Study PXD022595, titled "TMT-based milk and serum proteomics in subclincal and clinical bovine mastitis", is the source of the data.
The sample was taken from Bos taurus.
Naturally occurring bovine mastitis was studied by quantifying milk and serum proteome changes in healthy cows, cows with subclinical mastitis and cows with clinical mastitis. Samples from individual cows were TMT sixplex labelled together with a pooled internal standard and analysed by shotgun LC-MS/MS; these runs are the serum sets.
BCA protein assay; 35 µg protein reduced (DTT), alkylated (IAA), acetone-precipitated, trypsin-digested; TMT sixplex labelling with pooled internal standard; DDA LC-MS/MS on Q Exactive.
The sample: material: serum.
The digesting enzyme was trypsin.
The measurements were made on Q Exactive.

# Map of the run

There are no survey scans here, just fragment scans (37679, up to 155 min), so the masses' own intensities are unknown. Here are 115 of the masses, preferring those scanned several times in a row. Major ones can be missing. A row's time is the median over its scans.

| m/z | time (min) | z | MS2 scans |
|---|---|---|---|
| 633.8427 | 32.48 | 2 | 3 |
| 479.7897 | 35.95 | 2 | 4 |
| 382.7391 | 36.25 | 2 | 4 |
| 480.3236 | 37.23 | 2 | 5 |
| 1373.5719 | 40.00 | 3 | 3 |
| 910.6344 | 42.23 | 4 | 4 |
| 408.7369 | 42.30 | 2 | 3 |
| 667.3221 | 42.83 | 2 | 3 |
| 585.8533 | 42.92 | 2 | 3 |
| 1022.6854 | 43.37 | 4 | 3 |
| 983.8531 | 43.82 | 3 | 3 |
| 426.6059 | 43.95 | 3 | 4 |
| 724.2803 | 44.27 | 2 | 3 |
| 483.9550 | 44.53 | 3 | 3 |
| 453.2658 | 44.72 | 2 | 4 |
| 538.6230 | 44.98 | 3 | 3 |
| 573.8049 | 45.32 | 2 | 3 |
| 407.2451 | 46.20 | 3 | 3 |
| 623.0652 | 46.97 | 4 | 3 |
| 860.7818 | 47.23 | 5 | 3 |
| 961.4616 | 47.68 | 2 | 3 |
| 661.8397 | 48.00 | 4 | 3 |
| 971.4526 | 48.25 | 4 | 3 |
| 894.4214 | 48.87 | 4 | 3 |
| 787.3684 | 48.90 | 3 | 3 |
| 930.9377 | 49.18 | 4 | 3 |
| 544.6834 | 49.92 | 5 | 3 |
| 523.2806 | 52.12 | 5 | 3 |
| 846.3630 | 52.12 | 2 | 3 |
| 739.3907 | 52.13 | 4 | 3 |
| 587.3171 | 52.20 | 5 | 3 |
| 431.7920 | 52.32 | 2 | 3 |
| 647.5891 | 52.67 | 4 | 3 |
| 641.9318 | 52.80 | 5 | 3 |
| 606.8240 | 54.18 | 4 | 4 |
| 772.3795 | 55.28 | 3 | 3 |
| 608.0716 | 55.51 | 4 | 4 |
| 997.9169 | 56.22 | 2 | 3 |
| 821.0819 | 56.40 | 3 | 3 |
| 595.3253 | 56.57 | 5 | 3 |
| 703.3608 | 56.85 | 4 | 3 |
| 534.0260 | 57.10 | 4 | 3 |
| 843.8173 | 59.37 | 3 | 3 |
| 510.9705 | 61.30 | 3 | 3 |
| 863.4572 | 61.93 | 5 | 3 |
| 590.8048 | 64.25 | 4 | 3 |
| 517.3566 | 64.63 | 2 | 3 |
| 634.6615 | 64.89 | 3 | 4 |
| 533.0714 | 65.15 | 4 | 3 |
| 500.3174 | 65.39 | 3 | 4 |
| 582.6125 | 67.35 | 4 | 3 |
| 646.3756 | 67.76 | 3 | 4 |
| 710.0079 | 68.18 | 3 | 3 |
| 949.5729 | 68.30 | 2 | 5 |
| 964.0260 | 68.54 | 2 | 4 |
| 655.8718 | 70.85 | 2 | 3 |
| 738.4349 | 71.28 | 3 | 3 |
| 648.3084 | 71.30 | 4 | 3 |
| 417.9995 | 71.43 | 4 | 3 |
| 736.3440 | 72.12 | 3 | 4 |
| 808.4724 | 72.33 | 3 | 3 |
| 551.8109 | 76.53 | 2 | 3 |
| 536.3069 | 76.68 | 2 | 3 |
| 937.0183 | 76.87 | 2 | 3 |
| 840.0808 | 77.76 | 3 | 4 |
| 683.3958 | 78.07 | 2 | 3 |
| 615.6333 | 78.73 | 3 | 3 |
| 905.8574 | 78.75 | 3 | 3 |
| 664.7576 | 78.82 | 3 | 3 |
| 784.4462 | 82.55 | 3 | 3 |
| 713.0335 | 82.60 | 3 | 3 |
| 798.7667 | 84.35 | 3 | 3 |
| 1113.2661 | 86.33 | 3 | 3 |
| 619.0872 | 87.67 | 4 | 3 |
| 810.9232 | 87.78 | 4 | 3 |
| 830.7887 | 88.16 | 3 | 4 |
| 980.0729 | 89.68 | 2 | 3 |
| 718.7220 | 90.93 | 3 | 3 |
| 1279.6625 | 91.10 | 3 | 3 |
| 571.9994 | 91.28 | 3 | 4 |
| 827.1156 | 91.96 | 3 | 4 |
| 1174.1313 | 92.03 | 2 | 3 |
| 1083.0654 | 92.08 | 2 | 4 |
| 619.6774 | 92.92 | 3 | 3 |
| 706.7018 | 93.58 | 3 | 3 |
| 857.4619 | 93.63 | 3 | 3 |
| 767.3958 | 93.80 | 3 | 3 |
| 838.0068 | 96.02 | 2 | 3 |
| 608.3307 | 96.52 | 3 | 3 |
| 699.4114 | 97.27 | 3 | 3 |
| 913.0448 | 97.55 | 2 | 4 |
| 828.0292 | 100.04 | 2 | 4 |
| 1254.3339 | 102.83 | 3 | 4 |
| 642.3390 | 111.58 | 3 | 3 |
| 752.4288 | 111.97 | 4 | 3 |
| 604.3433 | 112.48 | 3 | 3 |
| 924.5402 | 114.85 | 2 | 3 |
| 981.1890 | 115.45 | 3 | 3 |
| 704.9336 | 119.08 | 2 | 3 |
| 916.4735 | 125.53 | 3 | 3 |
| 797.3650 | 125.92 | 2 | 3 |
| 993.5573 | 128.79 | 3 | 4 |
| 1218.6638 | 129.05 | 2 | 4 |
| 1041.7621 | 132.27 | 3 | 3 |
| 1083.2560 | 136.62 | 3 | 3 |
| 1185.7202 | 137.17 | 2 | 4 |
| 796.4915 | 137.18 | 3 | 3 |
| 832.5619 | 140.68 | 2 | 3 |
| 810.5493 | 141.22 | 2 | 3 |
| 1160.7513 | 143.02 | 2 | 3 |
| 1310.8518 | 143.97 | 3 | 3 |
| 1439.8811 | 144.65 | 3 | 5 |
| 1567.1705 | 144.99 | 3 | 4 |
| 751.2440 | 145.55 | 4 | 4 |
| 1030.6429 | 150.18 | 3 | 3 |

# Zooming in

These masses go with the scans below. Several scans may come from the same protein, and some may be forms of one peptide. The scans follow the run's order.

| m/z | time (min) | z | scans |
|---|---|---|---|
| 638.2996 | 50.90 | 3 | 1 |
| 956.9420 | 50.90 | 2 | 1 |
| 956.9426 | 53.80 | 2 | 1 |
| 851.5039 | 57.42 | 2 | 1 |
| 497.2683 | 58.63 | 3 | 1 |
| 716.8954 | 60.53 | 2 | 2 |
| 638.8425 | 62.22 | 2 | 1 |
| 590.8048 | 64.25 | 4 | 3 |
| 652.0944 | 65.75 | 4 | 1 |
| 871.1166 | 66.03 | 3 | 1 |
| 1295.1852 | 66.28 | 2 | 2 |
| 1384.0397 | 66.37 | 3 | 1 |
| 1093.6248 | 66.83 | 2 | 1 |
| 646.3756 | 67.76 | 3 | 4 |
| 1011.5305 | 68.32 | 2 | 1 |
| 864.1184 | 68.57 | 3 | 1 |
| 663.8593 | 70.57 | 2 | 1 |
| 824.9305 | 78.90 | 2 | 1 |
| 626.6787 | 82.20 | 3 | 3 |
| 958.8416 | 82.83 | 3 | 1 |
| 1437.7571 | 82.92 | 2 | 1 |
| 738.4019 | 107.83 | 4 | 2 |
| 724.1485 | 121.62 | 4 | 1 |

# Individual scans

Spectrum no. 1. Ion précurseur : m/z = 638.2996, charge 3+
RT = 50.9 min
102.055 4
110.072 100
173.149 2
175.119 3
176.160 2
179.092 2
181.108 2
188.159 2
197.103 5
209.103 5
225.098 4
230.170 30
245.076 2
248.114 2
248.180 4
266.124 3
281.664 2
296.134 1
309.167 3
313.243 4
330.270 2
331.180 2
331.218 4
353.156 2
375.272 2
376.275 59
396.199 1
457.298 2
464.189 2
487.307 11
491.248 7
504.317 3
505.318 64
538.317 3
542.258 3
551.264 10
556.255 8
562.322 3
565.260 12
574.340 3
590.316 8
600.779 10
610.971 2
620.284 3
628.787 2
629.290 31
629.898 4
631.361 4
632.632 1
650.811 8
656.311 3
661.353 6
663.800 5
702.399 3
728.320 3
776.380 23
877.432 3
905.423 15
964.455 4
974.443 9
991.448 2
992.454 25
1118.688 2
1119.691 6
Peak labels: 110.07 (imm(H)); 505.32 (y2); 376.28 (y1); 629.29 (b10²⁺); 230.17 (tag ion); 992.45 (b7); 776.38 (b5); 905.42 (b6); 565.26 (b8²⁺); 487.31 (y2-H2O); 600.78 (b9²⁺); 974.44 (b7-H2O); 556.26 (b8-H2O²⁺); 590.32 (b3); 491.25 (b2); 661.35 (b4); 209.10 (HA internal); 197.10 (SH-CO internal); 225.10 (SH internal); 102.06 (imm(E)); 331.22 (b1); 964.46 (a7); 656.31 (y3); 562.32 (a3); 266.12 (HAG internal); 877.43 (a6); 620.28 (b10-H2O²⁺); 245.08 (DE internal); 181.11 (HA-CO internal); 353.16 (SHAG internal); 296.13 (SHA internal)
Proposed sequence: [TMT6plex]-TC[Carbamidomethyl]VADESHAGC[Trioxidation]EK[TMT6plex] (0.90)
Protein: Albumin (ALB, P02769)

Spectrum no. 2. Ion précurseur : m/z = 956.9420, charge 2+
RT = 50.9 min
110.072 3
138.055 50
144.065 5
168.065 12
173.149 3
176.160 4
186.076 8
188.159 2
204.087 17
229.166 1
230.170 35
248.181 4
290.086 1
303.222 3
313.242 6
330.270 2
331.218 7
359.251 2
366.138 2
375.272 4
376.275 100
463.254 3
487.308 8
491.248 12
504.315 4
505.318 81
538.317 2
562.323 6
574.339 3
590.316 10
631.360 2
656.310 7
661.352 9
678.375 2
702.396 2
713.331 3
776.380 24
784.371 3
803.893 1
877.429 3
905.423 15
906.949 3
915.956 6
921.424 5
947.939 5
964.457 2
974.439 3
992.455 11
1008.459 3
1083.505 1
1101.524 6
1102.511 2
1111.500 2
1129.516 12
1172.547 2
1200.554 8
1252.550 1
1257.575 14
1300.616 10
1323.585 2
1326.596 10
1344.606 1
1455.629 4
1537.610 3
The same neutral mass as scan 1, in a different charge state and at about the same time. Recurring here: that scan's b3, b4, b5, b6, b7, y1, y2 and y3.
Peak labels: 376.28 (y1); 505.32 (y2); 230.17 (tag ion); 776.38 (b5); 905.42 (b6); 1257.58 (b10); 1129.52 (b8); 491.25 (b2); 992.46 (b7); 590.32 (b3); 661.35 (b4); 487.31 (y2-H2O); 1200.55 (b9); 331.22 (b1); 656.31 (y3); 562.32 (a3); 1101.52 (a8); 947.94 (precursor-H2O²⁺); 921.42 (y6); 110.07 (imm(H)); 1537.61 (b12); 713.33 (y4); 784.37 (y5); 303.22 (a1); 877.43 (a6); 463.25 (a2); 1008.46 (y7); 974.44 (b7-H2O); 964.46 (a7); 1111.50 (b8-H2O); 359.25 (y1-NH3)
Proposed sequence: [TMT6plex]-TC[Carbamidomethyl]VADESHAGC[Trioxidation]EK[TMT6plex] (0.90)
Protein: Albumin (ALB, P02769)

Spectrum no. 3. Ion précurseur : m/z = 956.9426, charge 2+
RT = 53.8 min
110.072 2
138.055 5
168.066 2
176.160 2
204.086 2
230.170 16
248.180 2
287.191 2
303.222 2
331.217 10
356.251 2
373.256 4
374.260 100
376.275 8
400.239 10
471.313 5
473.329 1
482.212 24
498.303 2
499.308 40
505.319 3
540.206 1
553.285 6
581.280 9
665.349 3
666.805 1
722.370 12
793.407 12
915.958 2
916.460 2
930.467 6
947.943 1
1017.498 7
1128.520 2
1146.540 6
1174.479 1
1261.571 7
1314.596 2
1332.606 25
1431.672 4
Same precursor as scan 2, but 3 min later. A modification may sit on another residue here, which would move the fragments between the two sites. Shared peaks include scan 2's b1, y1 and y2.
Peak labels: 1332.61 (y10); 482.21 (b2); 230.17 (tag ion); 722.37 (y4); 793.41 (y5); 331.22 (b1); 581.28 (b3); 376.28 (y1); 1017.50 (y7); 1261.57 (y9); 1146.54 (y8); 930.47 (y6); 553.29 (a3); 1431.67 (y11); 665.35 (y3); 505.32 (y2); 110.07 (imm(H)); 303.22 (a1); 1128.52 (y8-H2O); 1314.60 (y10-H2O); 947.94 (precursor-H2O²⁺); 666.81 (y10²⁺)
Proposed sequence: [TMT6plex]-TC[Trioxidation]VADESHAGC[Carbamidomethyl]EK[TMT6plex] (0.90)
Protein: Albumin (ALB, P02769)

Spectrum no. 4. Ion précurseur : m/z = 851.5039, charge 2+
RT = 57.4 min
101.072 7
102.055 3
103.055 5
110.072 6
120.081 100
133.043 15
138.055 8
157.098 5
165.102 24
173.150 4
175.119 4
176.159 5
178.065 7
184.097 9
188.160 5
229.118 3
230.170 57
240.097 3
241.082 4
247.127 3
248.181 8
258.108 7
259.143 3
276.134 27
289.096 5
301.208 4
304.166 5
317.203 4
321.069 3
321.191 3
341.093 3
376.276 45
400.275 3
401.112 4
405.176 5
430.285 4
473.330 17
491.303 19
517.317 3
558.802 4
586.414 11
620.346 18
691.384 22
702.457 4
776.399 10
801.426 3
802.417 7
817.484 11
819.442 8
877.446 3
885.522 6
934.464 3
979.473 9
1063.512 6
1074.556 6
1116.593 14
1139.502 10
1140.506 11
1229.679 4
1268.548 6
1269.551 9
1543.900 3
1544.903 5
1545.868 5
Peak labels: 230.17 (tag ion); 376.28 (y1); 473.33 (y2); 1116.59 (b6); 817.48 (b3); 586.41 (y3); 885.52 (y6); 1229.68 (b7); 702.46 (b2); 558.80 (b6²⁺)
Proposed sequence: [TMT6plex]-K[TMT6plex]DDSPDLPK[TMT6plex] (0.98)
Protein: Albumin (ALB, P02769)

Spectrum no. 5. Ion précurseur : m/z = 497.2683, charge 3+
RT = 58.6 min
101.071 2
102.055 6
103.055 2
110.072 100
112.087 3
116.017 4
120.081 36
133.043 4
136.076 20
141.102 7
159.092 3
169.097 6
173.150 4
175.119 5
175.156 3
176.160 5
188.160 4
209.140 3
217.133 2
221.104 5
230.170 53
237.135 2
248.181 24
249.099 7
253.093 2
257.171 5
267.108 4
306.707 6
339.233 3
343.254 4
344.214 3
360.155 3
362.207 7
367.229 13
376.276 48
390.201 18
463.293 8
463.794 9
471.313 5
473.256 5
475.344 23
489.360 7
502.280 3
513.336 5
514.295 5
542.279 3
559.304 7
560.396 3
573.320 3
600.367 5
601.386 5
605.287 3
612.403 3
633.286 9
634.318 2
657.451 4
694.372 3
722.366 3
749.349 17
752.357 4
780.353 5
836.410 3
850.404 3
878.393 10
Peak labels: 110.07 (imm(H)); 230.17 (tag ion); 376.28 (y1); 120.08 (imm(F)); 475.34 (y2); 390.20 (b1); 749.35 (b4); 878.39 (b5); 249.10 (EH-H2O internal); 362.21 (a1); 306.71 (y3²⁺); 102.06 (imm(E)); 267.11 (EH internal); 133.04 (imm(C(cam))); 612.40 (y3); 209.14 (HV-CO internal); 360.16 (PFD internal); 634.32 (b3); 237.14 (HV internal)
Proposed sequence: [TMT6plex]-C[Carbamidomethyl]PFDEHVK[TMT6plex] (0.99)
Protein: Albumin (ALB, P02769)

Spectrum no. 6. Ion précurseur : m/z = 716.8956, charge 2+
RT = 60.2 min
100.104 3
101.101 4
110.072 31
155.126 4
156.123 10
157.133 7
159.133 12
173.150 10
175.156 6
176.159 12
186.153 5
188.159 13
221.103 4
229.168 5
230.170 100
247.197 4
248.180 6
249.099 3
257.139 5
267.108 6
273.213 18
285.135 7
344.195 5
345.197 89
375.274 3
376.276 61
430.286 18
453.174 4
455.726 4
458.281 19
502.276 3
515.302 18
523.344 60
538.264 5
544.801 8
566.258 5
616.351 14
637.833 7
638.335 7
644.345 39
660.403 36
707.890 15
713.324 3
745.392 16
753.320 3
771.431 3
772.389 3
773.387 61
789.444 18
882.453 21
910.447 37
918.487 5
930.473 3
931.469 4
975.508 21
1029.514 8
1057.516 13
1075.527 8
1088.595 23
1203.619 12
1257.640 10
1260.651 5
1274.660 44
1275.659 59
Peak labels: 230.17 (tag ion); 345.20 (b1); 376.28 (y1); 773.39 (b5); 523.34 (y2); 644.35 (b4); 910.45 (b6); 660.40 (y3); 110.07 (imm(H)); 1088.60 (y7); 882.45 (a6); 975.51 (y6); 458.28 (b2); 515.30 (b3); 789.44 (y4); 430.29 (a2); 745.39 (a5); 707.89 (precursor-H2O²⁺); 616.35 (a4); 1057.52 (b7); 1029.51 (a7); 544.80 (y7²⁺); 285.14 (HF internal); 267.11 (EH internal); 918.49 (y5); 257.14 (HF-CO internal); 455.73 (b6²⁺); 453.17 (GEEH internal); 771.43 (y4-H2O); 249.10 (EH-H2O internal)
Proposed sequence: [TMT6plex]-DLGEEHFK[TMT6plex] (0.99)
Protein: Albumin (ALB, P02769)

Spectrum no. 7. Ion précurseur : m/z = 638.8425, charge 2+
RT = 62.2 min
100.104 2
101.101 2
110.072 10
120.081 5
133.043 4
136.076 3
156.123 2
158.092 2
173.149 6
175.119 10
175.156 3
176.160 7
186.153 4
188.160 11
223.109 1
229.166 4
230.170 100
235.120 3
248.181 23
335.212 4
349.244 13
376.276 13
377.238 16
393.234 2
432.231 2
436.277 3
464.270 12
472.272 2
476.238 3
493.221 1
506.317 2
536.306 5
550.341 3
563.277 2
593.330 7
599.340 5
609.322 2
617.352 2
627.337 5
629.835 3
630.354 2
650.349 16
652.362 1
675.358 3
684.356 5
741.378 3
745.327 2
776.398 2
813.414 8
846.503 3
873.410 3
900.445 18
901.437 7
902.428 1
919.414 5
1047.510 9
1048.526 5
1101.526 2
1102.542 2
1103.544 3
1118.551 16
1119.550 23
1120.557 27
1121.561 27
Peak labels: 230.17 (tag ion); 900.45 (y6); 377.24 (b1); 650.35 (y4); 349.24 (a1); 376.28 (y1); 464.27 (b2); 813.41 (y5); 593.33 (y3); 599.34 (a3); 120.08 (imm(F)); 536.31 (y2); 684.36 (b4); 627.34 (b3); 133.04 (imm(C(cam))); 136.08 (imm(Y)); 436.28 (a2); 629.84 (precursor-H2O²⁺); 741.38 (b5); 609.32 (b3-H2O)
Proposed sequence: [TMT6plex]-FSYGGC[Carbamidomethyl]K[TMT6plex] (0.99)
Protein: Protein AMBP (AMBP, P00978)

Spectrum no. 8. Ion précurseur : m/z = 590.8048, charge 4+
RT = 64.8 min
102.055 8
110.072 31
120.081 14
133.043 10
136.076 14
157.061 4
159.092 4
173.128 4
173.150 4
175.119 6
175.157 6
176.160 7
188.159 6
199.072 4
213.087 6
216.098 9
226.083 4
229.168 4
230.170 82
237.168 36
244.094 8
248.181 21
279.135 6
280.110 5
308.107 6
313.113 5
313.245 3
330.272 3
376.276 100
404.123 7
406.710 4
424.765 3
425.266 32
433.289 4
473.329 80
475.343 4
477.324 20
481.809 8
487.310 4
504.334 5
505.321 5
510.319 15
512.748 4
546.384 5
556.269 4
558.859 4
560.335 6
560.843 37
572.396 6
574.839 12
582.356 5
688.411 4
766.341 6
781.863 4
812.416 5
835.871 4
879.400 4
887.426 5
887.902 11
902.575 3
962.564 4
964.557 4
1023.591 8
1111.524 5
Compared with scan 4, the neutral mass is about 658.20 Da heavier. Shared peaks include scan 4's y1 and y2. Shifted by that mass, divided by the ion's charge: scan 4's b6²⁺ to 887.90 (b13²⁺ here).
Peak labels: 376.28 (y1); 230.17 (tag ion); 473.33 (y2); 237.17 (y2²⁺); 110.07 (imm(H)); 120.08 (imm(F)); 887.90 (b13²⁺); 133.04 (imm(C(cam))); 216.10 (a2); 244.09 (b2); 102.06 (imm(E)); 404.12 (b3); 213.09 (PD internal); 308.11 (C[Carbamidomethyl]F internal); 280.11 (C[Carbamidomethyl]F-CO internal); 582.36 (SHK[TMT6plex] internal); 226.08 (b2-H2O); 781.86 (b11²⁺)
Proposed sequence: NEC[Carbamidomethyl]FLSHK[TMT6plex]DDSPDLPK[TMT6plex] (0.80)
Protein: Albumin (ALB, P02769), if the peptide is right

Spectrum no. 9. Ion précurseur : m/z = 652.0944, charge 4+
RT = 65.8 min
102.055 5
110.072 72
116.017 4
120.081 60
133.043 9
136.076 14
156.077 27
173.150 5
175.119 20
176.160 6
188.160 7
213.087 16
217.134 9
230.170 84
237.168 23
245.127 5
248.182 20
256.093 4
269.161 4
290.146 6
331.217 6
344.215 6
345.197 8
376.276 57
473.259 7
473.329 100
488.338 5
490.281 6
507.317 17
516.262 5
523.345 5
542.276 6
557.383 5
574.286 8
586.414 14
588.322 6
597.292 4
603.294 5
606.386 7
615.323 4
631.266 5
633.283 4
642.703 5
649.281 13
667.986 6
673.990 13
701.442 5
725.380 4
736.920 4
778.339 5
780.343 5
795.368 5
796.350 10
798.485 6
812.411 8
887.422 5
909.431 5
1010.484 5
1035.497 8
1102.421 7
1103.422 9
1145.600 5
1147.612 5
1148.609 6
Peak labels: none made
Proposed sequence: no reliable match

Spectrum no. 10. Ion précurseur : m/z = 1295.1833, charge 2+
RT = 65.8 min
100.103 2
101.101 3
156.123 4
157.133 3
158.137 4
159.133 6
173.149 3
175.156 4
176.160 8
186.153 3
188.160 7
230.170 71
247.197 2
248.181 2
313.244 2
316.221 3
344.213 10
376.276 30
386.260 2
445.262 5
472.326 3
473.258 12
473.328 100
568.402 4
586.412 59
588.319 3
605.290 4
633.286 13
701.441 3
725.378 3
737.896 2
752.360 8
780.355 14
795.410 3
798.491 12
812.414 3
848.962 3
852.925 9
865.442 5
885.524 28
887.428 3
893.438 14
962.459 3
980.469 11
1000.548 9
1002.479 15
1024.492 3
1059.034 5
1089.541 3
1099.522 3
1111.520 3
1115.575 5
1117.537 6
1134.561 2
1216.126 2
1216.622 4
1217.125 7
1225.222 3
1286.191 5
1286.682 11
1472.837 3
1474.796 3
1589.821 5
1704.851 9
Relative to scan 4, the neutral mass is about 887.36 Da heavier. The peaks in common include that scan's y1, y2, y3 and y6. Moved by the same mass, divided by the ion's charge: that scan's b2 to 1589.82 (b9 here), b3 to 1704.85 (b10 here), b6²⁺ to 1002.48 (b13²⁺ here).
Peak labels: 473.33 (y2); 230.17 (tag ion); 586.41 (y3); 376.28 (y1); 885.52 (y6); 1002.48 (b13²⁺); 780.36 (b4); 893.44 (b5); 633.29 (b3); 798.49 (y5); 473.26 (b2); 980.47 (b6); 1286.68 (precursor-NH3²⁺); 344.21 (b1); 1000.55 (y7); 852.93 (b10²⁺); 1704.85 (b10); 752.36 (a4); 1117.54 (b7); 1589.82 (b9); 1115.58 (y8); 1286.19 (precursor-H2O²⁺); 445.26 (a2); 865.44 (a5); 568.40 (y3-H2O); 605.29 (a3); 1474.80 (b8); 795.41 (b9²⁺); 962.46 (b6-H2O); 1089.54 (a7); 1472.84 (y9); 887.43 (b11-H2O²⁺); 316.22 (a1); 701.44 (y4); 848.96 (y11²⁺); 1099.52 (b7-H2O); 588.32 (K[TMT6plex]DD internal); 725.38 (HK[TMT6plex]DD internal); 737.90 (b8²⁺)
Proposed sequence: [TMT6plex]-NEC[Carbamidomethyl]FLSHK[TMT6plex]DDSPDLPK[TMT6plex] (0.99)
Protein: Albumin (ALB, P02769)

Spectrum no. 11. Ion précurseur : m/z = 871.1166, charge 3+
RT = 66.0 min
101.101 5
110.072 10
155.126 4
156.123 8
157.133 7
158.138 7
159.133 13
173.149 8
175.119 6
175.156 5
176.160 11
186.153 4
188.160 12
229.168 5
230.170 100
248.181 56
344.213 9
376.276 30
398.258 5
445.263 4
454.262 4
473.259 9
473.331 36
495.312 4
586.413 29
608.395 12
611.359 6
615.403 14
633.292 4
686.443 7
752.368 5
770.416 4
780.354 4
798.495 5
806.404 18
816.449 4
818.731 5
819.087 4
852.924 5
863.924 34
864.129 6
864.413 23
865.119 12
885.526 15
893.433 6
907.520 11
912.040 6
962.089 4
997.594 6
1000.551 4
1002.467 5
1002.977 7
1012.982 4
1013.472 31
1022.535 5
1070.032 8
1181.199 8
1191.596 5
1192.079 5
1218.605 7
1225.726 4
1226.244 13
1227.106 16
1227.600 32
Compared with scan 10, this peptide measures about 21.98 Da heavier. Shared peaks include that scan's b3, b4, b5, y1, y2, y3, y5 and y6. Shifted by that mass, divided by the ion's charge: that scan's b10²⁺ to 863.92, b13²⁺ to 1013.47, y7 to 1022.54.
Peak labels: 230.17 (tag ion); 473.33 (y2); 863.92 (b10²⁺); 1013.47 (b13²⁺); 376.28 (y1); 586.41 (y3); 885.53 (y6); 865.12 (precursor-H2O³⁺); 110.07 (imm(H)); 344.21 (b1); 473.26 (b2); 1070.03 (b14²⁺); 893.43 (b5); 798.50 (y5); 1022.54 (y7); 780.35 (b4); 445.26 (a2); 633.29 (b3); 816.45 (y10²⁺)
Proposed sequence: [TMT6plex]-NEC[Carbamidomethyl]FLSHK[TMT6plex]DDSPDLPK[TMT6plex], carrying a sodium ion in place of a proton (+21.982 Da) at an undetermined site (0.90)
Protein: Albumin (ALB, P02769)

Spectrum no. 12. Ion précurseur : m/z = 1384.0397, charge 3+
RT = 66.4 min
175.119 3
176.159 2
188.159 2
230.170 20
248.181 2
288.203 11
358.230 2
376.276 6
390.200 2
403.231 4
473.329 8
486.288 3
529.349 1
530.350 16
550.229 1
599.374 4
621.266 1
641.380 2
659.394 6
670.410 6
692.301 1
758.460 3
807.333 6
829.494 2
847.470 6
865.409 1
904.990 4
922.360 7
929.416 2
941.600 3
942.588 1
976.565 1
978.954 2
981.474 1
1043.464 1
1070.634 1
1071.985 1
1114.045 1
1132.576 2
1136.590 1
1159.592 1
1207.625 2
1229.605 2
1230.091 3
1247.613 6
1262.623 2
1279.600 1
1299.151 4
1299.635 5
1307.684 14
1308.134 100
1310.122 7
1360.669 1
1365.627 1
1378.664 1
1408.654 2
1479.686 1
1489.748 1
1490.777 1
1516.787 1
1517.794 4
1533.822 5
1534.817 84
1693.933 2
Peak labels: 230.17 (tag ion); 530.35 (y3); 473.33 (y2); 659.39 (y4); 376.28 (y1); 847.47 (y11²⁺); 904.99 (y12²⁺); 758.46 (y5); 1207.63 (y9); 1693.93 (y11); 641.38 (y4-H2O); 829.49 (y6); 1136.59 (y8); 976.57 (y7); 1114.05 (b16²⁺)
Proposed sequence: [TMT6plex]-TVMEN[Ammonia-loss]FVAFVGK[TMT6plex]C[Carbamidomethyl]C[Carbamidomethyl]AADDK[TMT6plex]EAC[Carbamidomethyl]FAVEGPK[TMT6plex] (0.30)
Protein: a variant or close relative of Albumin (ALB, P02769), if the peptide is right

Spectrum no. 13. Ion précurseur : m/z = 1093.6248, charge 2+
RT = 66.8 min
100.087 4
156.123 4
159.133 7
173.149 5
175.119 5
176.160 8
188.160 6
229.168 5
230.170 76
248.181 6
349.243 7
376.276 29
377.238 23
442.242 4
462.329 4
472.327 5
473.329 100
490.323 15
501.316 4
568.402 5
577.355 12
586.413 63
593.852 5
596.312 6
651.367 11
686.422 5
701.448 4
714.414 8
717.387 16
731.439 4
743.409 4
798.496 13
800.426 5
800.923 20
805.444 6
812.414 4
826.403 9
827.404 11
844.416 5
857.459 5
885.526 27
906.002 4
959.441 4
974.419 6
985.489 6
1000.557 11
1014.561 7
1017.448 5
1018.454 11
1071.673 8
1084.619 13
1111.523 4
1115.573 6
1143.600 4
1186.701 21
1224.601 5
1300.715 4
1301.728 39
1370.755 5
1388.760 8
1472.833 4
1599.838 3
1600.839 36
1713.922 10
Relative to scan 10, the neutral mass is about 403.12 Da lighter. The peaks in common include scan 10's y1, y2, y3, y5, y6, y7, y8 and y9. Moved by the same mass: that scan's b4 to 377.24 (b1 here), b5 to 490.32 (b2 here), b6 to 577.36 (b3 here), b7 to 714.41 (b4 here), b8 to 1071.67 (b5 here).
Peak labels: 473.33 (y2); 230.17 (tag ion); 586.41 (y3); 1301.73 (b7); 1600.84 (b10); 376.28 (y1); 885.53 (y6); 377.24 (b1); 1186.70 (b6); 800.92 (b10²⁺); 490.32 (b2); 1084.62 (precursor-H2O²⁺); 798.50 (y5); 577.36 (b3); 1000.56 (y7); 651.37 (b7²⁺); 1713.92 (b11); 714.41 (b4); 1071.67 (b5); 1388.76 (b8); 349.24 (a1); 1115.57 (y8); 857.46 (b11²⁺); 593.85 (b6²⁺); 1370.76 (b8-H2O); 686.42 (a4); 568.40 (y3-H2O); 743.41 (b9²⁺); 462.33 (a2); 1472.83 (y9)
Proposed sequence: [TMT6plex]-FLSHK[TMT6plex]DDSPDLPK[TMT6plex] (0.99)
Protein: Albumin (ALB, P02769)

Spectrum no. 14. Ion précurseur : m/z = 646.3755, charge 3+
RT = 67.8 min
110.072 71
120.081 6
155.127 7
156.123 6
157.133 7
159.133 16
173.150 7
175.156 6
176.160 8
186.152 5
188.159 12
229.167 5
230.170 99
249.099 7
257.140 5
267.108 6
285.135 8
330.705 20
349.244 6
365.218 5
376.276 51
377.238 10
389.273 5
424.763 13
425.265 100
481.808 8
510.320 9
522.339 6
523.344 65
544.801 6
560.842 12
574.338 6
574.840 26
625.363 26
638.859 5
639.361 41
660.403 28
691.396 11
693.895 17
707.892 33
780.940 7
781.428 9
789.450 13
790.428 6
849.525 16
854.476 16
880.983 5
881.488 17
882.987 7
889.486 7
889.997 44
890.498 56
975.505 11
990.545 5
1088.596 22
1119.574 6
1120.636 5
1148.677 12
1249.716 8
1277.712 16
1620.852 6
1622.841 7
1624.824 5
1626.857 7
Against scan 6, this peptide measures about 504.33 Da heavier. Shared peaks include scan 6's y1, y2, y3, y4, y6, y7 and y7²⁺. Moved by the same mass, divided by the ion's charge: that scan's b1 to 849.53 (b3 here), b4 to 1148.68 (b6 here), b5 to 1277.71 (b7 here), b6²⁺ to 707.89 (b8²⁺ here).
Peak labels: 425.27 (b3²⁺); 230.17 (tag ion); 110.07 (imm(H)); 523.34 (y2); 376.28 (y1); 639.36 (b7²⁺); 707.89 (b8²⁺); 660.40 (y3); 574.84 (b6²⁺); 1088.60 (y7); 330.71 (y3²⁺); 1277.71 (b7); 849.53 (b3); 789.45 (y4); 1148.68 (b6); 975.51 (y6); 377.24 (b1); 510.32 (b5²⁺); 781.43 (b9²⁺); 481.81 (b4²⁺); 1249.72 (a7); 285.14 (HF internal); 780.94 (y9²⁺); 249.10 (EH-H2O internal); 120.08 (imm(F)); 349.24 (a1); 267.11 (EH internal); 544.80 (y7²⁺); 257.14 (HF-CO internal)
Proposed sequence: [TMT6plex]-FK[TMT6plex]DLGEEHFK[TMT6plex] (0.99)
Protein: Albumin (ALB, P02769)

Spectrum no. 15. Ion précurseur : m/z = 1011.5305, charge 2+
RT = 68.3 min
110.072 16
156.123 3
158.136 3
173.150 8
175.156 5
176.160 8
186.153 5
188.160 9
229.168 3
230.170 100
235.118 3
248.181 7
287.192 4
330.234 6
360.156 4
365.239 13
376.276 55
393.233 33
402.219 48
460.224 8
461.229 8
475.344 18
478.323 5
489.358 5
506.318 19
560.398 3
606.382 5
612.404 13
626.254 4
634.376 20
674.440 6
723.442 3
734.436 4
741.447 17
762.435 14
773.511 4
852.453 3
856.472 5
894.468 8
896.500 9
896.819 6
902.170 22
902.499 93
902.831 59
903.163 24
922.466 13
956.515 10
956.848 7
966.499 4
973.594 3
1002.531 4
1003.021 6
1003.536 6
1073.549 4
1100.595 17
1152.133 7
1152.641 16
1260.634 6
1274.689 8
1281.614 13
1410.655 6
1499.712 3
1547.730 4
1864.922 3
Compared with scan 5, this peptide measures about 532.26 Da heavier. The peaks in common include scan 5's y1, y2 and y3. Moved by the same mass: scan 5's b1 to 922.47 (b5 here), b4 to 1281.61 (b8 here), b5 to 1410.66 (b9 here).
Peak labels: 230.17 (tag ion); 376.28 (y1); 393.23 (b1); 634.38 (b3); 506.32 (b2); 475.34 (y2); 1100.60 (y7); 741.45 (y4); 110.07 (imm(H)); 762.44 (b4); 922.47 (b5); 1281.61 (b8); 612.40 (y3); 365.24 (a1); 894.47 (a5); 1003.02 (precursor-NH3²⁺); 1260.63 (y8); 1003.54 (y6); 1410.66 (b9); 478.32 (a2); 856.47 (y5); 606.38 (a3); 1002.53 (precursor-H2O²⁺); 734.44 (a4); 360.16 (PFD internal); 626.25 (PFDEH internal); 723.44 (y4-H2O); 1499.71 (y10-NH3)
Proposed sequence: [TMT6plex]-YLQQC[Carbamidomethyl]PFDEHVK[TMT6plex] (0.99)
Protein: Albumin (ALB, P02769)

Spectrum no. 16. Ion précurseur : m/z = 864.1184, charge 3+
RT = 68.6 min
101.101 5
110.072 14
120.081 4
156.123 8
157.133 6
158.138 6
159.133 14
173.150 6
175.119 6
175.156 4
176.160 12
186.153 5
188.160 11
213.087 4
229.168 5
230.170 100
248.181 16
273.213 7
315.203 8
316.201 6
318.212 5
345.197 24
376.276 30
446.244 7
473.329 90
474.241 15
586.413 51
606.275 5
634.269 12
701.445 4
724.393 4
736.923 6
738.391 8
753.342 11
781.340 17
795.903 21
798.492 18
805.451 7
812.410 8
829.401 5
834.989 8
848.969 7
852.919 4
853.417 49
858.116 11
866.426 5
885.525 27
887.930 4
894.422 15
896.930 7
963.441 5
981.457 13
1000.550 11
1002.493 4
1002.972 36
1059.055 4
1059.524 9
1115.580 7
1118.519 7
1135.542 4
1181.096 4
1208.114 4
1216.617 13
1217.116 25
Against scan 10, the neutral mass is about 0.98 Da heavier. Recurring here: that scan's y2, y3, y4, y5, y6, y7, y8 and y11²⁺. Moved by the same mass: that scan's b1 to 345.20, b2 to 474.24, b3 to 634.27, b4 to 781.34, b5 to 894.42.
Peak labels: 230.17 (tag ion); 473.33 (y2); 586.41 (y3); 853.42 (b10²⁺); 1002.97 (b13²⁺); 376.28 (y1); 885.53 (y6); 345.20 (b1); 795.90 (b9²⁺); 798.49 (y5); 781.34 (b4); 894.42 (b5); 474.24 (b2); 110.07 (imm(H)); 981.46 (b6); 634.27 (b3); 858.12 (precursor-H2O³⁺); 1000.55 (y7); 753.34 (a4); 1059.52 (b14²⁺); 738.39 (b8²⁺); 1115.58 (y8); 896.93 (b11²⁺); 446.24 (a2); 1118.52 (b7); 848.97 (y11²⁺); 805.45 (y10²⁺); 736.92 (y9²⁺); 606.28 (a3); 866.43 (a5); 963.44 (b6-H2O); 213.09 (PD internal); 701.45 (y4); 887.93 (b11-H2O²⁺); 1059.06 (y14²⁺); 120.08 (imm(F))
Proposed sequence: [TMT6plex]-N[Deamidated]EC[Carbamidomethyl]FLSHK[TMT6plex]DDSPDLPK[TMT6plex] (0.99)
Protein: Albumin (ALB, P02769)

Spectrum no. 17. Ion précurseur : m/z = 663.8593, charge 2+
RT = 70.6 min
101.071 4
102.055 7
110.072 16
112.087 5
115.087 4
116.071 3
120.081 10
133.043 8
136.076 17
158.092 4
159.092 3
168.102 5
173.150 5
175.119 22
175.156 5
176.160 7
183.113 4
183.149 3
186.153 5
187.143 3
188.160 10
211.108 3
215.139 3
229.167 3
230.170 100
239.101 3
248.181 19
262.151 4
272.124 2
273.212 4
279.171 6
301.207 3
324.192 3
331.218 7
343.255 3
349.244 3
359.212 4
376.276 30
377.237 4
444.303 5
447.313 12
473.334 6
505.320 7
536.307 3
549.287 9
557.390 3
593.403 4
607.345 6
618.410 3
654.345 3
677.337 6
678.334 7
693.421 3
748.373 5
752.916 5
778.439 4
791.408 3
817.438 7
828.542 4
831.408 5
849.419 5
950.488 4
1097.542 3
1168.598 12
Peak labels: 230.17 (tag ion); 376.28 (y1); 120.08 (imm(F)); 549.29 (b3); 133.04 (imm(C(cam))); 678.33 (b4); 102.06 (imm(E)); 950.49 (y6); 778.44 (y4); 377.24 (b1); 349.24 (a1); 536.31 (y2); 791.41 (b5)
Proposed sequence: [TMT6plex]-FGDELC[Carbamidomethyl]K[TMT6plex] (0.95)
Protein: Albumin (ALB, P02769)

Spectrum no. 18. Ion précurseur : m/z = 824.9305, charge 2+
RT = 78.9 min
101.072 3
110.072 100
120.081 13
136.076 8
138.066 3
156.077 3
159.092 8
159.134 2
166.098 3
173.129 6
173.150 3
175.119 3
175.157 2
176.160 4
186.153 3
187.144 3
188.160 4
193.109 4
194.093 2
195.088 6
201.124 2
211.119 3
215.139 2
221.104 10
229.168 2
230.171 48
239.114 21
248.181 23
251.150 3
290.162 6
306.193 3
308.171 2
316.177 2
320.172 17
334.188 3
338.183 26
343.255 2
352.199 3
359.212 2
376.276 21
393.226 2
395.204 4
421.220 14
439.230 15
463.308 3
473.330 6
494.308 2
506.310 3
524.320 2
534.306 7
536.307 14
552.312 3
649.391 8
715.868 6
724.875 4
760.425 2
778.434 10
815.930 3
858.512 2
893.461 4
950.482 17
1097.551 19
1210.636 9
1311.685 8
Compared with scan 17, the neutral mass is about 322.14 Da heavier. Shared peaks include scan 17's y1, y2, y4 and y6.
Peak labels: 110.07 (imm(H)); 230.17 (tag ion); 338.18 (b3); 376.28 (y1); 239.11 (HT internal); 1097.55 (y7); 950.48 (y6); 320.17 (b3-H2O); 439.23 (b4); 421.22 (b4-H2O); 536.31 (y2); 120.08 (imm(F)); 221.10 (HT-H2O internal); 778.43 (y4); 1210.64 (y8); 1311.69 (y9); 649.39 (y3); 534.31 (b5-H2O); 715.87 (y10-H2O²⁺); 173.13 (a2); 724.88 (y10²⁺); 893.46 (y5); 251.15 (LH internal); 352.20 (LHT internal); 552.31 (b5); 187.14 (TL-CO internal); 815.93 (precursor-H2O²⁺); 334.19 (LHT-H2O internal); 211.12 (HT-CO internal); 215.14 (TL internal); 524.32 (a5); 760.43 (y4-H2O); 201.12 (b2)
Proposed sequence: SLHTLFGDELC[Carbamidomethyl]K[TMT6plex] (0.99)
Protein: Albumin (ALB, P02769)

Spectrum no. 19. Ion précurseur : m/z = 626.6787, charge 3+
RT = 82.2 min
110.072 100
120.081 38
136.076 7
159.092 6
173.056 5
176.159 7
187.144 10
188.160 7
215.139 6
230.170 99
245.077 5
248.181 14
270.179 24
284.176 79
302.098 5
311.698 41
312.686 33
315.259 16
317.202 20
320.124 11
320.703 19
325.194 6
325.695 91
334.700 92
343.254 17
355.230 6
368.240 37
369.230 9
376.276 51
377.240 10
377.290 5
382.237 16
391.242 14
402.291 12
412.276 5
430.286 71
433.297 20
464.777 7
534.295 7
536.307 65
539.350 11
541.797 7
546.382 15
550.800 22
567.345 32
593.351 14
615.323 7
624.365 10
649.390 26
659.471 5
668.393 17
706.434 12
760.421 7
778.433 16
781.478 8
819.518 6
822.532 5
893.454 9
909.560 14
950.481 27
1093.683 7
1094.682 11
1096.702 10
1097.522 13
Compared with scan 18, the neutral mass is about 229.17 Da heavier. The peaks in common include scan 18's y1, y2, y3, y4, y5 and y6. Shifted by that mass: that scan's b2 to 430.29, b3 to 567.35, b4 to 668.39, b5 to 781.48.
Peak labels: 110.07 (imm(H)); 230.17 (tag ion); 334.70 (b4²⁺); 325.70 (b4-H2O²⁺); 284.18 (b3²⁺); 430.29 (b2); 536.31 (y2); 376.28 (y1); 120.08 (imm(F)); 567.35 (b3); 950.48 (y6); 649.39 (y3); 550.80 (b8²⁺); 317.20 (b1); 668.39 (b4); 382.24 (b5-H2O²⁺); 778.43 (y4); 391.24 (b5²⁺); 402.29 (a2); 539.35 (a3); 320.12 (FGD internal); 187.14 (TL-CO internal); 893.45 (y5); 781.48 (b5); 615.32 (b9²⁺); 760.42 (y4-H2O); 541.80 (b8-H2O²⁺); 464.78 (b6²⁺); 215.14 (TL internal); 302.10 (GDE internal); 173.06 (GD internal); 245.08 (DE internal); 412.28 (b2-H2O)
Proposed sequence: [TMT6plex]-SLHTLFGDELC[Carbamidomethyl]K[TMT6plex] (0.99)
Protein: Albumin (ALB, P02769)
Looks chimeric with: [TMT6plex]-ISYIIGK[TMT6plex]/2 at m/z 626.41, with 433.30 (y2); 546.38 (y3); 593.35 (b3); 706.43 (b4); 819.52 (b5); 822.53 (y5); 909.56 (y6)

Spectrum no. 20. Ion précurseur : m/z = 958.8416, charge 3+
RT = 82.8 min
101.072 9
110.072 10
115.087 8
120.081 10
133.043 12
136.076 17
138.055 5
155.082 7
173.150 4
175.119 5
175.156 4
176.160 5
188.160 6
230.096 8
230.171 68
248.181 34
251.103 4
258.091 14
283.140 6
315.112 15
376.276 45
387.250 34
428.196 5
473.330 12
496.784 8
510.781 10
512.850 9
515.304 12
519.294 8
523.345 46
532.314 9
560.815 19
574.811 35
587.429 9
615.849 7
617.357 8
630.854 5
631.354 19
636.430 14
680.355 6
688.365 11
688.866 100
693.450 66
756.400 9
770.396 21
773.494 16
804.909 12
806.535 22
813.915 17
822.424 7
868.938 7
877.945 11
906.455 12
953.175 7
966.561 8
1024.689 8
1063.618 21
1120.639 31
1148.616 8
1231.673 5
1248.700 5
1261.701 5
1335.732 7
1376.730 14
Peak labels: 688.87 (b8²⁺); 230.17 (tag ion); 693.45 (y4); 523.35 (y2); 376.28 (y1); 574.81 (b6²⁺); 387.25 (b3²⁺); 1120.64 (y8); 806.54 (y5); 770.40 (b9²⁺); 1063.62 (y7); 631.35 (b7²⁺); 136.08 (imm(Y)); 813.92 (b10²⁺); 773.49 (b3); 315.11 (GPC[Carbamidomethyl] internal); 636.43 (y3); 1376.73 (b8); 258.09 (PC[Carbamidomethyl] internal); 133.04 (imm(C(cam))); 804.91 (b10-H2O²⁺); 906.46 (b12²⁺); 877.95 (b11²⁺); 510.78 (b5²⁺); 120.08 (imm(F)); 101.07 (imm(Q)); 587.43 (b1); 532.31 (y7²⁺); 966.56 (y6); 230.10 (PC[Carbamidomethyl]-CO internal); 1148.62 (b6); 155.08 (GP internal); 868.94 (b11-H2O²⁺); 1335.73 (y10); 953.18 (precursor-NH3³⁺); 680.36 (b8-NH3²⁺); 283.14 (QGP internal); 428.20 (GPC[Carbamidomethyl]L internal); 1261.70 (b7); 1248.70 (y9); 1231.67 (y9-NH3); 251.10 (YS internal)
Proposed sequence: [TMT6plex]-K[TMT6plex]ADSC[Carbamidomethyl]QLDYSQGPC[Carbamidomethyl]LGLFK[TMT6plex] (0.99)
Protein: Protein AMBP (AMBP, P00978)

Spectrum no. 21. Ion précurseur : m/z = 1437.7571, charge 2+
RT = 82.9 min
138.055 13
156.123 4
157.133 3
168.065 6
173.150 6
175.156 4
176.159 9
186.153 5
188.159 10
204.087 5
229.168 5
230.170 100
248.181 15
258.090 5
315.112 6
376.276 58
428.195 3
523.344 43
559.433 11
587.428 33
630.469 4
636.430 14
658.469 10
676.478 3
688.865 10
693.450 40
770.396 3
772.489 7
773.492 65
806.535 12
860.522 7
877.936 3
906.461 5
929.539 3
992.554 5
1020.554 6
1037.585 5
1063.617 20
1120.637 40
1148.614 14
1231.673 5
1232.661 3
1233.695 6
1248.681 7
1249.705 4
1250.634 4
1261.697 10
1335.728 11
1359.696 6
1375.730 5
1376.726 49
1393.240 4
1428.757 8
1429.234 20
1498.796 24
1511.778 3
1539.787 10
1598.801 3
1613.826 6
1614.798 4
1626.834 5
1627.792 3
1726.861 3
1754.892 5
The same neutral mass as scan 20, in a different charge state and at about the same time. The peaks in common include that scan's y1, y2, y3, y4, y5, y7, y8 and y10.
Peak labels: 230.17 (tag ion); 773.49 (b3); 376.28 (y1); 1376.73 (b8); 523.34 (y2); 693.45 (y4); 1120.64 (y8); 587.43 (b1); 1498.80 (y11); 1429.23 (precursor-NH3²⁺); 1063.62 (y7); 636.43 (y3); 1148.61 (b6); 806.54 (y5); 559.43 (a1); 1335.73 (y10); 658.47 (b2); 1261.70 (b7); 1539.79 (b9); 1428.76 (precursor-H2O²⁺); 860.52 (b4); 1613.83 (y12); 1359.70 (b8-NH3); 1020.55 (b5); 315.11 (GPC[Carbamidomethyl] internal); 1233.70 (a7); 992.55 (a5); 1231.67 (y9-NH3); 1754.89 (b11); 906.46 (b12²⁺); 1626.83 (b10); 258.09 (PC[Carbamidomethyl] internal); 630.47 (a2); 877.94 (b11²⁺); 428.20 (GPC[Carbamidomethyl]L internal); 770.40 (b9²⁺)
Proposed sequence: [TMT6plex]-K[TMT6plex]ADSC[Carbamidomethyl]QLDYSQGPC[Carbamidomethyl]LGLFK[TMT6plex] (0.99)
Protein: Protein AMBP (AMBP, P00978)

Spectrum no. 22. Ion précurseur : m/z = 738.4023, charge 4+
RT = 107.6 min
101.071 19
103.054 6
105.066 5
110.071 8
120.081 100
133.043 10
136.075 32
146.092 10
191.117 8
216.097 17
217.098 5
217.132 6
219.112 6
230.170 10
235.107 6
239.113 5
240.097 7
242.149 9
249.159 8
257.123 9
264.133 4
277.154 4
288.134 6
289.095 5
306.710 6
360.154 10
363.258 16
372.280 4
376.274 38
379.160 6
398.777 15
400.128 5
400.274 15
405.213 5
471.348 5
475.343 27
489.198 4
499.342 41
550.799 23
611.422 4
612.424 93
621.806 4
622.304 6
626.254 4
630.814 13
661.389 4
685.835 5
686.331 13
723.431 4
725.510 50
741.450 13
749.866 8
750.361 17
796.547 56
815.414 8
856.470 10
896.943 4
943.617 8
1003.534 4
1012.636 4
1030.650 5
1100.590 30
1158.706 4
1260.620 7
Relative to scan 15, this peptide measures about 928.53 Da heavier. Shared peaks include scan 15's y1, y2, y4, y5, y6, y7 and y8.
Peak labels: 120.08 (imm(F)); 612.42 (b4); 796.55 (b6); 725.51 (b5); 499.34 (b3); 376.27 (y1); 136.08 (imm(Y)); 1100.59 (y7); 475.34 (y2); 550.80 (y7²⁺); 101.07 (imm(Q)); 750.36 (y10-NH3²⁺); 216.10 (SQ internal); 400.27 (b2); 741.45 (y4); 630.81 (y8²⁺); 686.33 (y9-NH3²⁺); 133.04 (imm(C(cam))); 856.47 (y5); 230.17 (tag ion); 360.15 (PFD internal); 242.15 (LQ internal); 257.12 (QQ internal); 110.07 (imm(H)); 249.16 (YL-CO internal); 943.62 (b7); 815.41 (y11²⁺); 749.87 (y10-H2O²⁺); 191.12 (AF-CO internal); 1260.62 (y8); 219.11 (AF internal); 379.16 (SQY internal); 235.11 (FS internal); 622.30 (y8-NH3²⁺); 685.84 (y9-H2O²⁺); 217.10 (FS-H2O internal); 289.10 (QC[Carbamidomethyl] internal); 1030.65 (b8); 405.21 (QYL internal); 471.35 (a3); 372.28 (a2); 1003.53 (y6); 489.20 (PFDE internal); 626.25 (PFDEH internal); 1012.64 (b8-H2O); 277.15 (YL internal); 896.94 (y12²⁺); 723.43 (y4-H2O); 621.81 (y8-H2O²⁺); 1158.71 (b9)
Proposed sequence: [TMT6plex]-GLVLIAFSQYLQQC[Carbamidomethyl]PFDEHVK[TMT6plex] (0.99)
Protein: Albumin (ALB, P02769)

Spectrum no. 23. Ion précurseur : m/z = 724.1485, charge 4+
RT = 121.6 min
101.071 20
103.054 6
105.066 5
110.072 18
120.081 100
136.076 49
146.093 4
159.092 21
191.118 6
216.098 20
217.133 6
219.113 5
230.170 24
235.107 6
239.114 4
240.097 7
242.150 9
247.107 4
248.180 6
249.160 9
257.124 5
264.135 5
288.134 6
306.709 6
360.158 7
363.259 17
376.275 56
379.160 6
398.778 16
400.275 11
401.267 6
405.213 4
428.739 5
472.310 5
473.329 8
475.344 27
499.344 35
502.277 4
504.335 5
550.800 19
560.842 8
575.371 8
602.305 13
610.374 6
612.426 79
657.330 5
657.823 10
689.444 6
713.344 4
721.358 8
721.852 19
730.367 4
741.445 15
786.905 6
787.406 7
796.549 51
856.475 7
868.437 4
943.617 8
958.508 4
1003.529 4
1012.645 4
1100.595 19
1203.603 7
Relative to scan 22, the neutral mass is about 57.02 Da lighter. Recurring here: that scan's b6, b7, y1, y2, y4, y5, y7 and y7²⁺. Shifted by that mass, divided by the ion's charge: that scan's y8 to 1203.60, y8²⁺ to 602.31, y11²⁺ to 786.91, y12²⁺ to 868.44.
Peak labels: 120.08 (imm(F)); 612.43 (b4); 376.28 (y1); 796.55 (b6); 136.08 (imm(Y)); 499.34 (b3); 475.34 (y2); 230.17 (tag ion); 216.10 (SQ internal); 101.07 (imm(Q)); 1100.60 (y7); 721.85 (y10-NH3²⁺); 550.80 (y7²⁺); 110.07 (imm(H)); 741.45 (y4); 602.31 (y8²⁺); 400.28 (b2); 657.82 (y9-NH3²⁺); 242.15 (LQ internal); 943.62 (b7); 721.36 (y10-H2O²⁺); 1203.60 (y8); 856.48 (y5); 360.16 (PFD internal); 787.41 (y11²⁺ isotope); 235.11 (FS internal); 379.16 (SQY internal); 191.12 (AF-CO internal); 786.91 (y11²⁺); 657.33 (y9-H2O²⁺); 257.12 (QQ internal); 219.11 (AF internal); 428.74 (y5²⁺); 1012.65 (b8-H2O); 730.37 (y10²⁺); 405.21 (QYL internal); 868.44 (y12²⁺); 502.28 (y6²⁺)
Proposed sequence: [TMT6plex]-GLVLIAFSQYLQQCPFDEHVK[TMT6plex] (0.99)
Protein: Albumin (ALB, P02769)

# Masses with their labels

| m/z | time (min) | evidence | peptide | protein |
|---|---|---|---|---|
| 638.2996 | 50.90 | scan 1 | [TMT6plex]-TC[Carbamidomethyl]VADESHAGC[Trioxidation]EK[TMT6plex] | ALB |
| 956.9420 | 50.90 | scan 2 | [TMT6plex]-TC[Carbamidomethyl]VADESHAGC[Trioxidation]EK[TMT6plex] | ALB |
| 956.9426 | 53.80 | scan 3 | [TMT6plex]-TC[Trioxidation]VADESHAGC[Carbamidomethyl]EK[TMT6plex] | ALB |
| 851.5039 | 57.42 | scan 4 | [TMT6plex]-K[TMT6plex]DDSPDLPK[TMT6plex] | ALB |
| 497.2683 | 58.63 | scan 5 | [TMT6plex]-C[Carbamidomethyl]PFDEHVK[TMT6plex] | ALB |
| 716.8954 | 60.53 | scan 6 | [TMT6plex]-DLGEEHFK[TMT6plex] | ALB |
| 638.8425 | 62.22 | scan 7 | [TMT6plex]-FSYGGC[Carbamidomethyl]K[TMT6plex] | AMBP |
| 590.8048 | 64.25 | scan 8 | NEC[Carbamidomethyl]FLSHK[TMT6plex]DDSPDLPK[TMT6plex] (uncertain) | ALB, if the peptide is right |
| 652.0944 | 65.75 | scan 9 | unknown | - |
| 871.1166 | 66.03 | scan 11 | [TMT6plex]-NEC[Carbamidomethyl]FLSHK[TMT6plex]DDSPDLPK[TMT6plex] + a sodium ion in place of a proton (+21.982 Da) (site open) | ALB |
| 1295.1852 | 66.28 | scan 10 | [TMT6plex]-NEC[Carbamidomethyl]FLSHK[TMT6plex]DDSPDLPK[TMT6plex] | ALB |
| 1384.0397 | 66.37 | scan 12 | [TMT6plex]-TVMEN[Ammonia-loss]FVAFVGK[TMT6plex]C[Carbamidomethyl]C[Carbamidomethyl]AADDK[TMT6plex]EAC[Carbamidomethyl]FAVEGPK[TMT6plex] (only a guess) | a variant or close relative of ALB, if the peptide is right |
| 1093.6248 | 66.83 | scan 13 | [TMT6plex]-FLSHK[TMT6plex]DDSPDLPK[TMT6plex] | ALB |
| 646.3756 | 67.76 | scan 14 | [TMT6plex]-FK[TMT6plex]DLGEEHFK[TMT6plex] | ALB |
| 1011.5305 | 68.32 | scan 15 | [TMT6plex]-YLQQC[Carbamidomethyl]PFDEHVK[TMT6plex] | ALB |
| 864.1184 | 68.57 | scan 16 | [TMT6plex]-N[Deamidated]EC[Carbamidomethyl]FLSHK[TMT6plex]DDSPDLPK[TMT6plex] | ALB |
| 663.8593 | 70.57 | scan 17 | [TMT6plex]-FGDELC[Carbamidomethyl]K[TMT6plex] | ALB |
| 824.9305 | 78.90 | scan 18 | SLHTLFGDELC[Carbamidomethyl]K[TMT6plex] | ALB |
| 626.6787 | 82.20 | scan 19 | [TMT6plex]-SLHTLFGDELC[Carbamidomethyl]K[TMT6plex] | ALB |
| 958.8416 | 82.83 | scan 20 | [TMT6plex]-K[TMT6plex]ADSC[Carbamidomethyl]QLDYSQGPC[Carbamidomethyl]LGLFK[TMT6plex] | AMBP |
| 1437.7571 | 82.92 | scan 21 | [TMT6plex]-K[TMT6plex]ADSC[Carbamidomethyl]QLDYSQGPC[Carbamidomethyl]LGLFK[TMT6plex] | AMBP |
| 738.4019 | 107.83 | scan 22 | [TMT6plex]-GLVLIAFSQYLQQC[Carbamidomethyl]PFDEHVK[TMT6plex] | ALB |
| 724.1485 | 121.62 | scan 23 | [TMT6plex]-GLVLIAFSQYLQQCPFDEHVK[TMT6plex] | ALB |

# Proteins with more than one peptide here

- Scans 1, 2, 3, 4, 5, 6, 10, 11, 13, 14, 15, 16, 17, 18, 19, 22 and 23: 11 peptides of Albumin (ALB, P02769). These scans cover residues 35-65, 76-100 and 123-138 of its 607 residues. Scans 8 and 12 may belong here too.
- Scans 7, 20 and 21: 2 peptides of Protein AMBP (AMBP, P00978). These scans cover residues 227-245 and 315-321 of its 352 residues.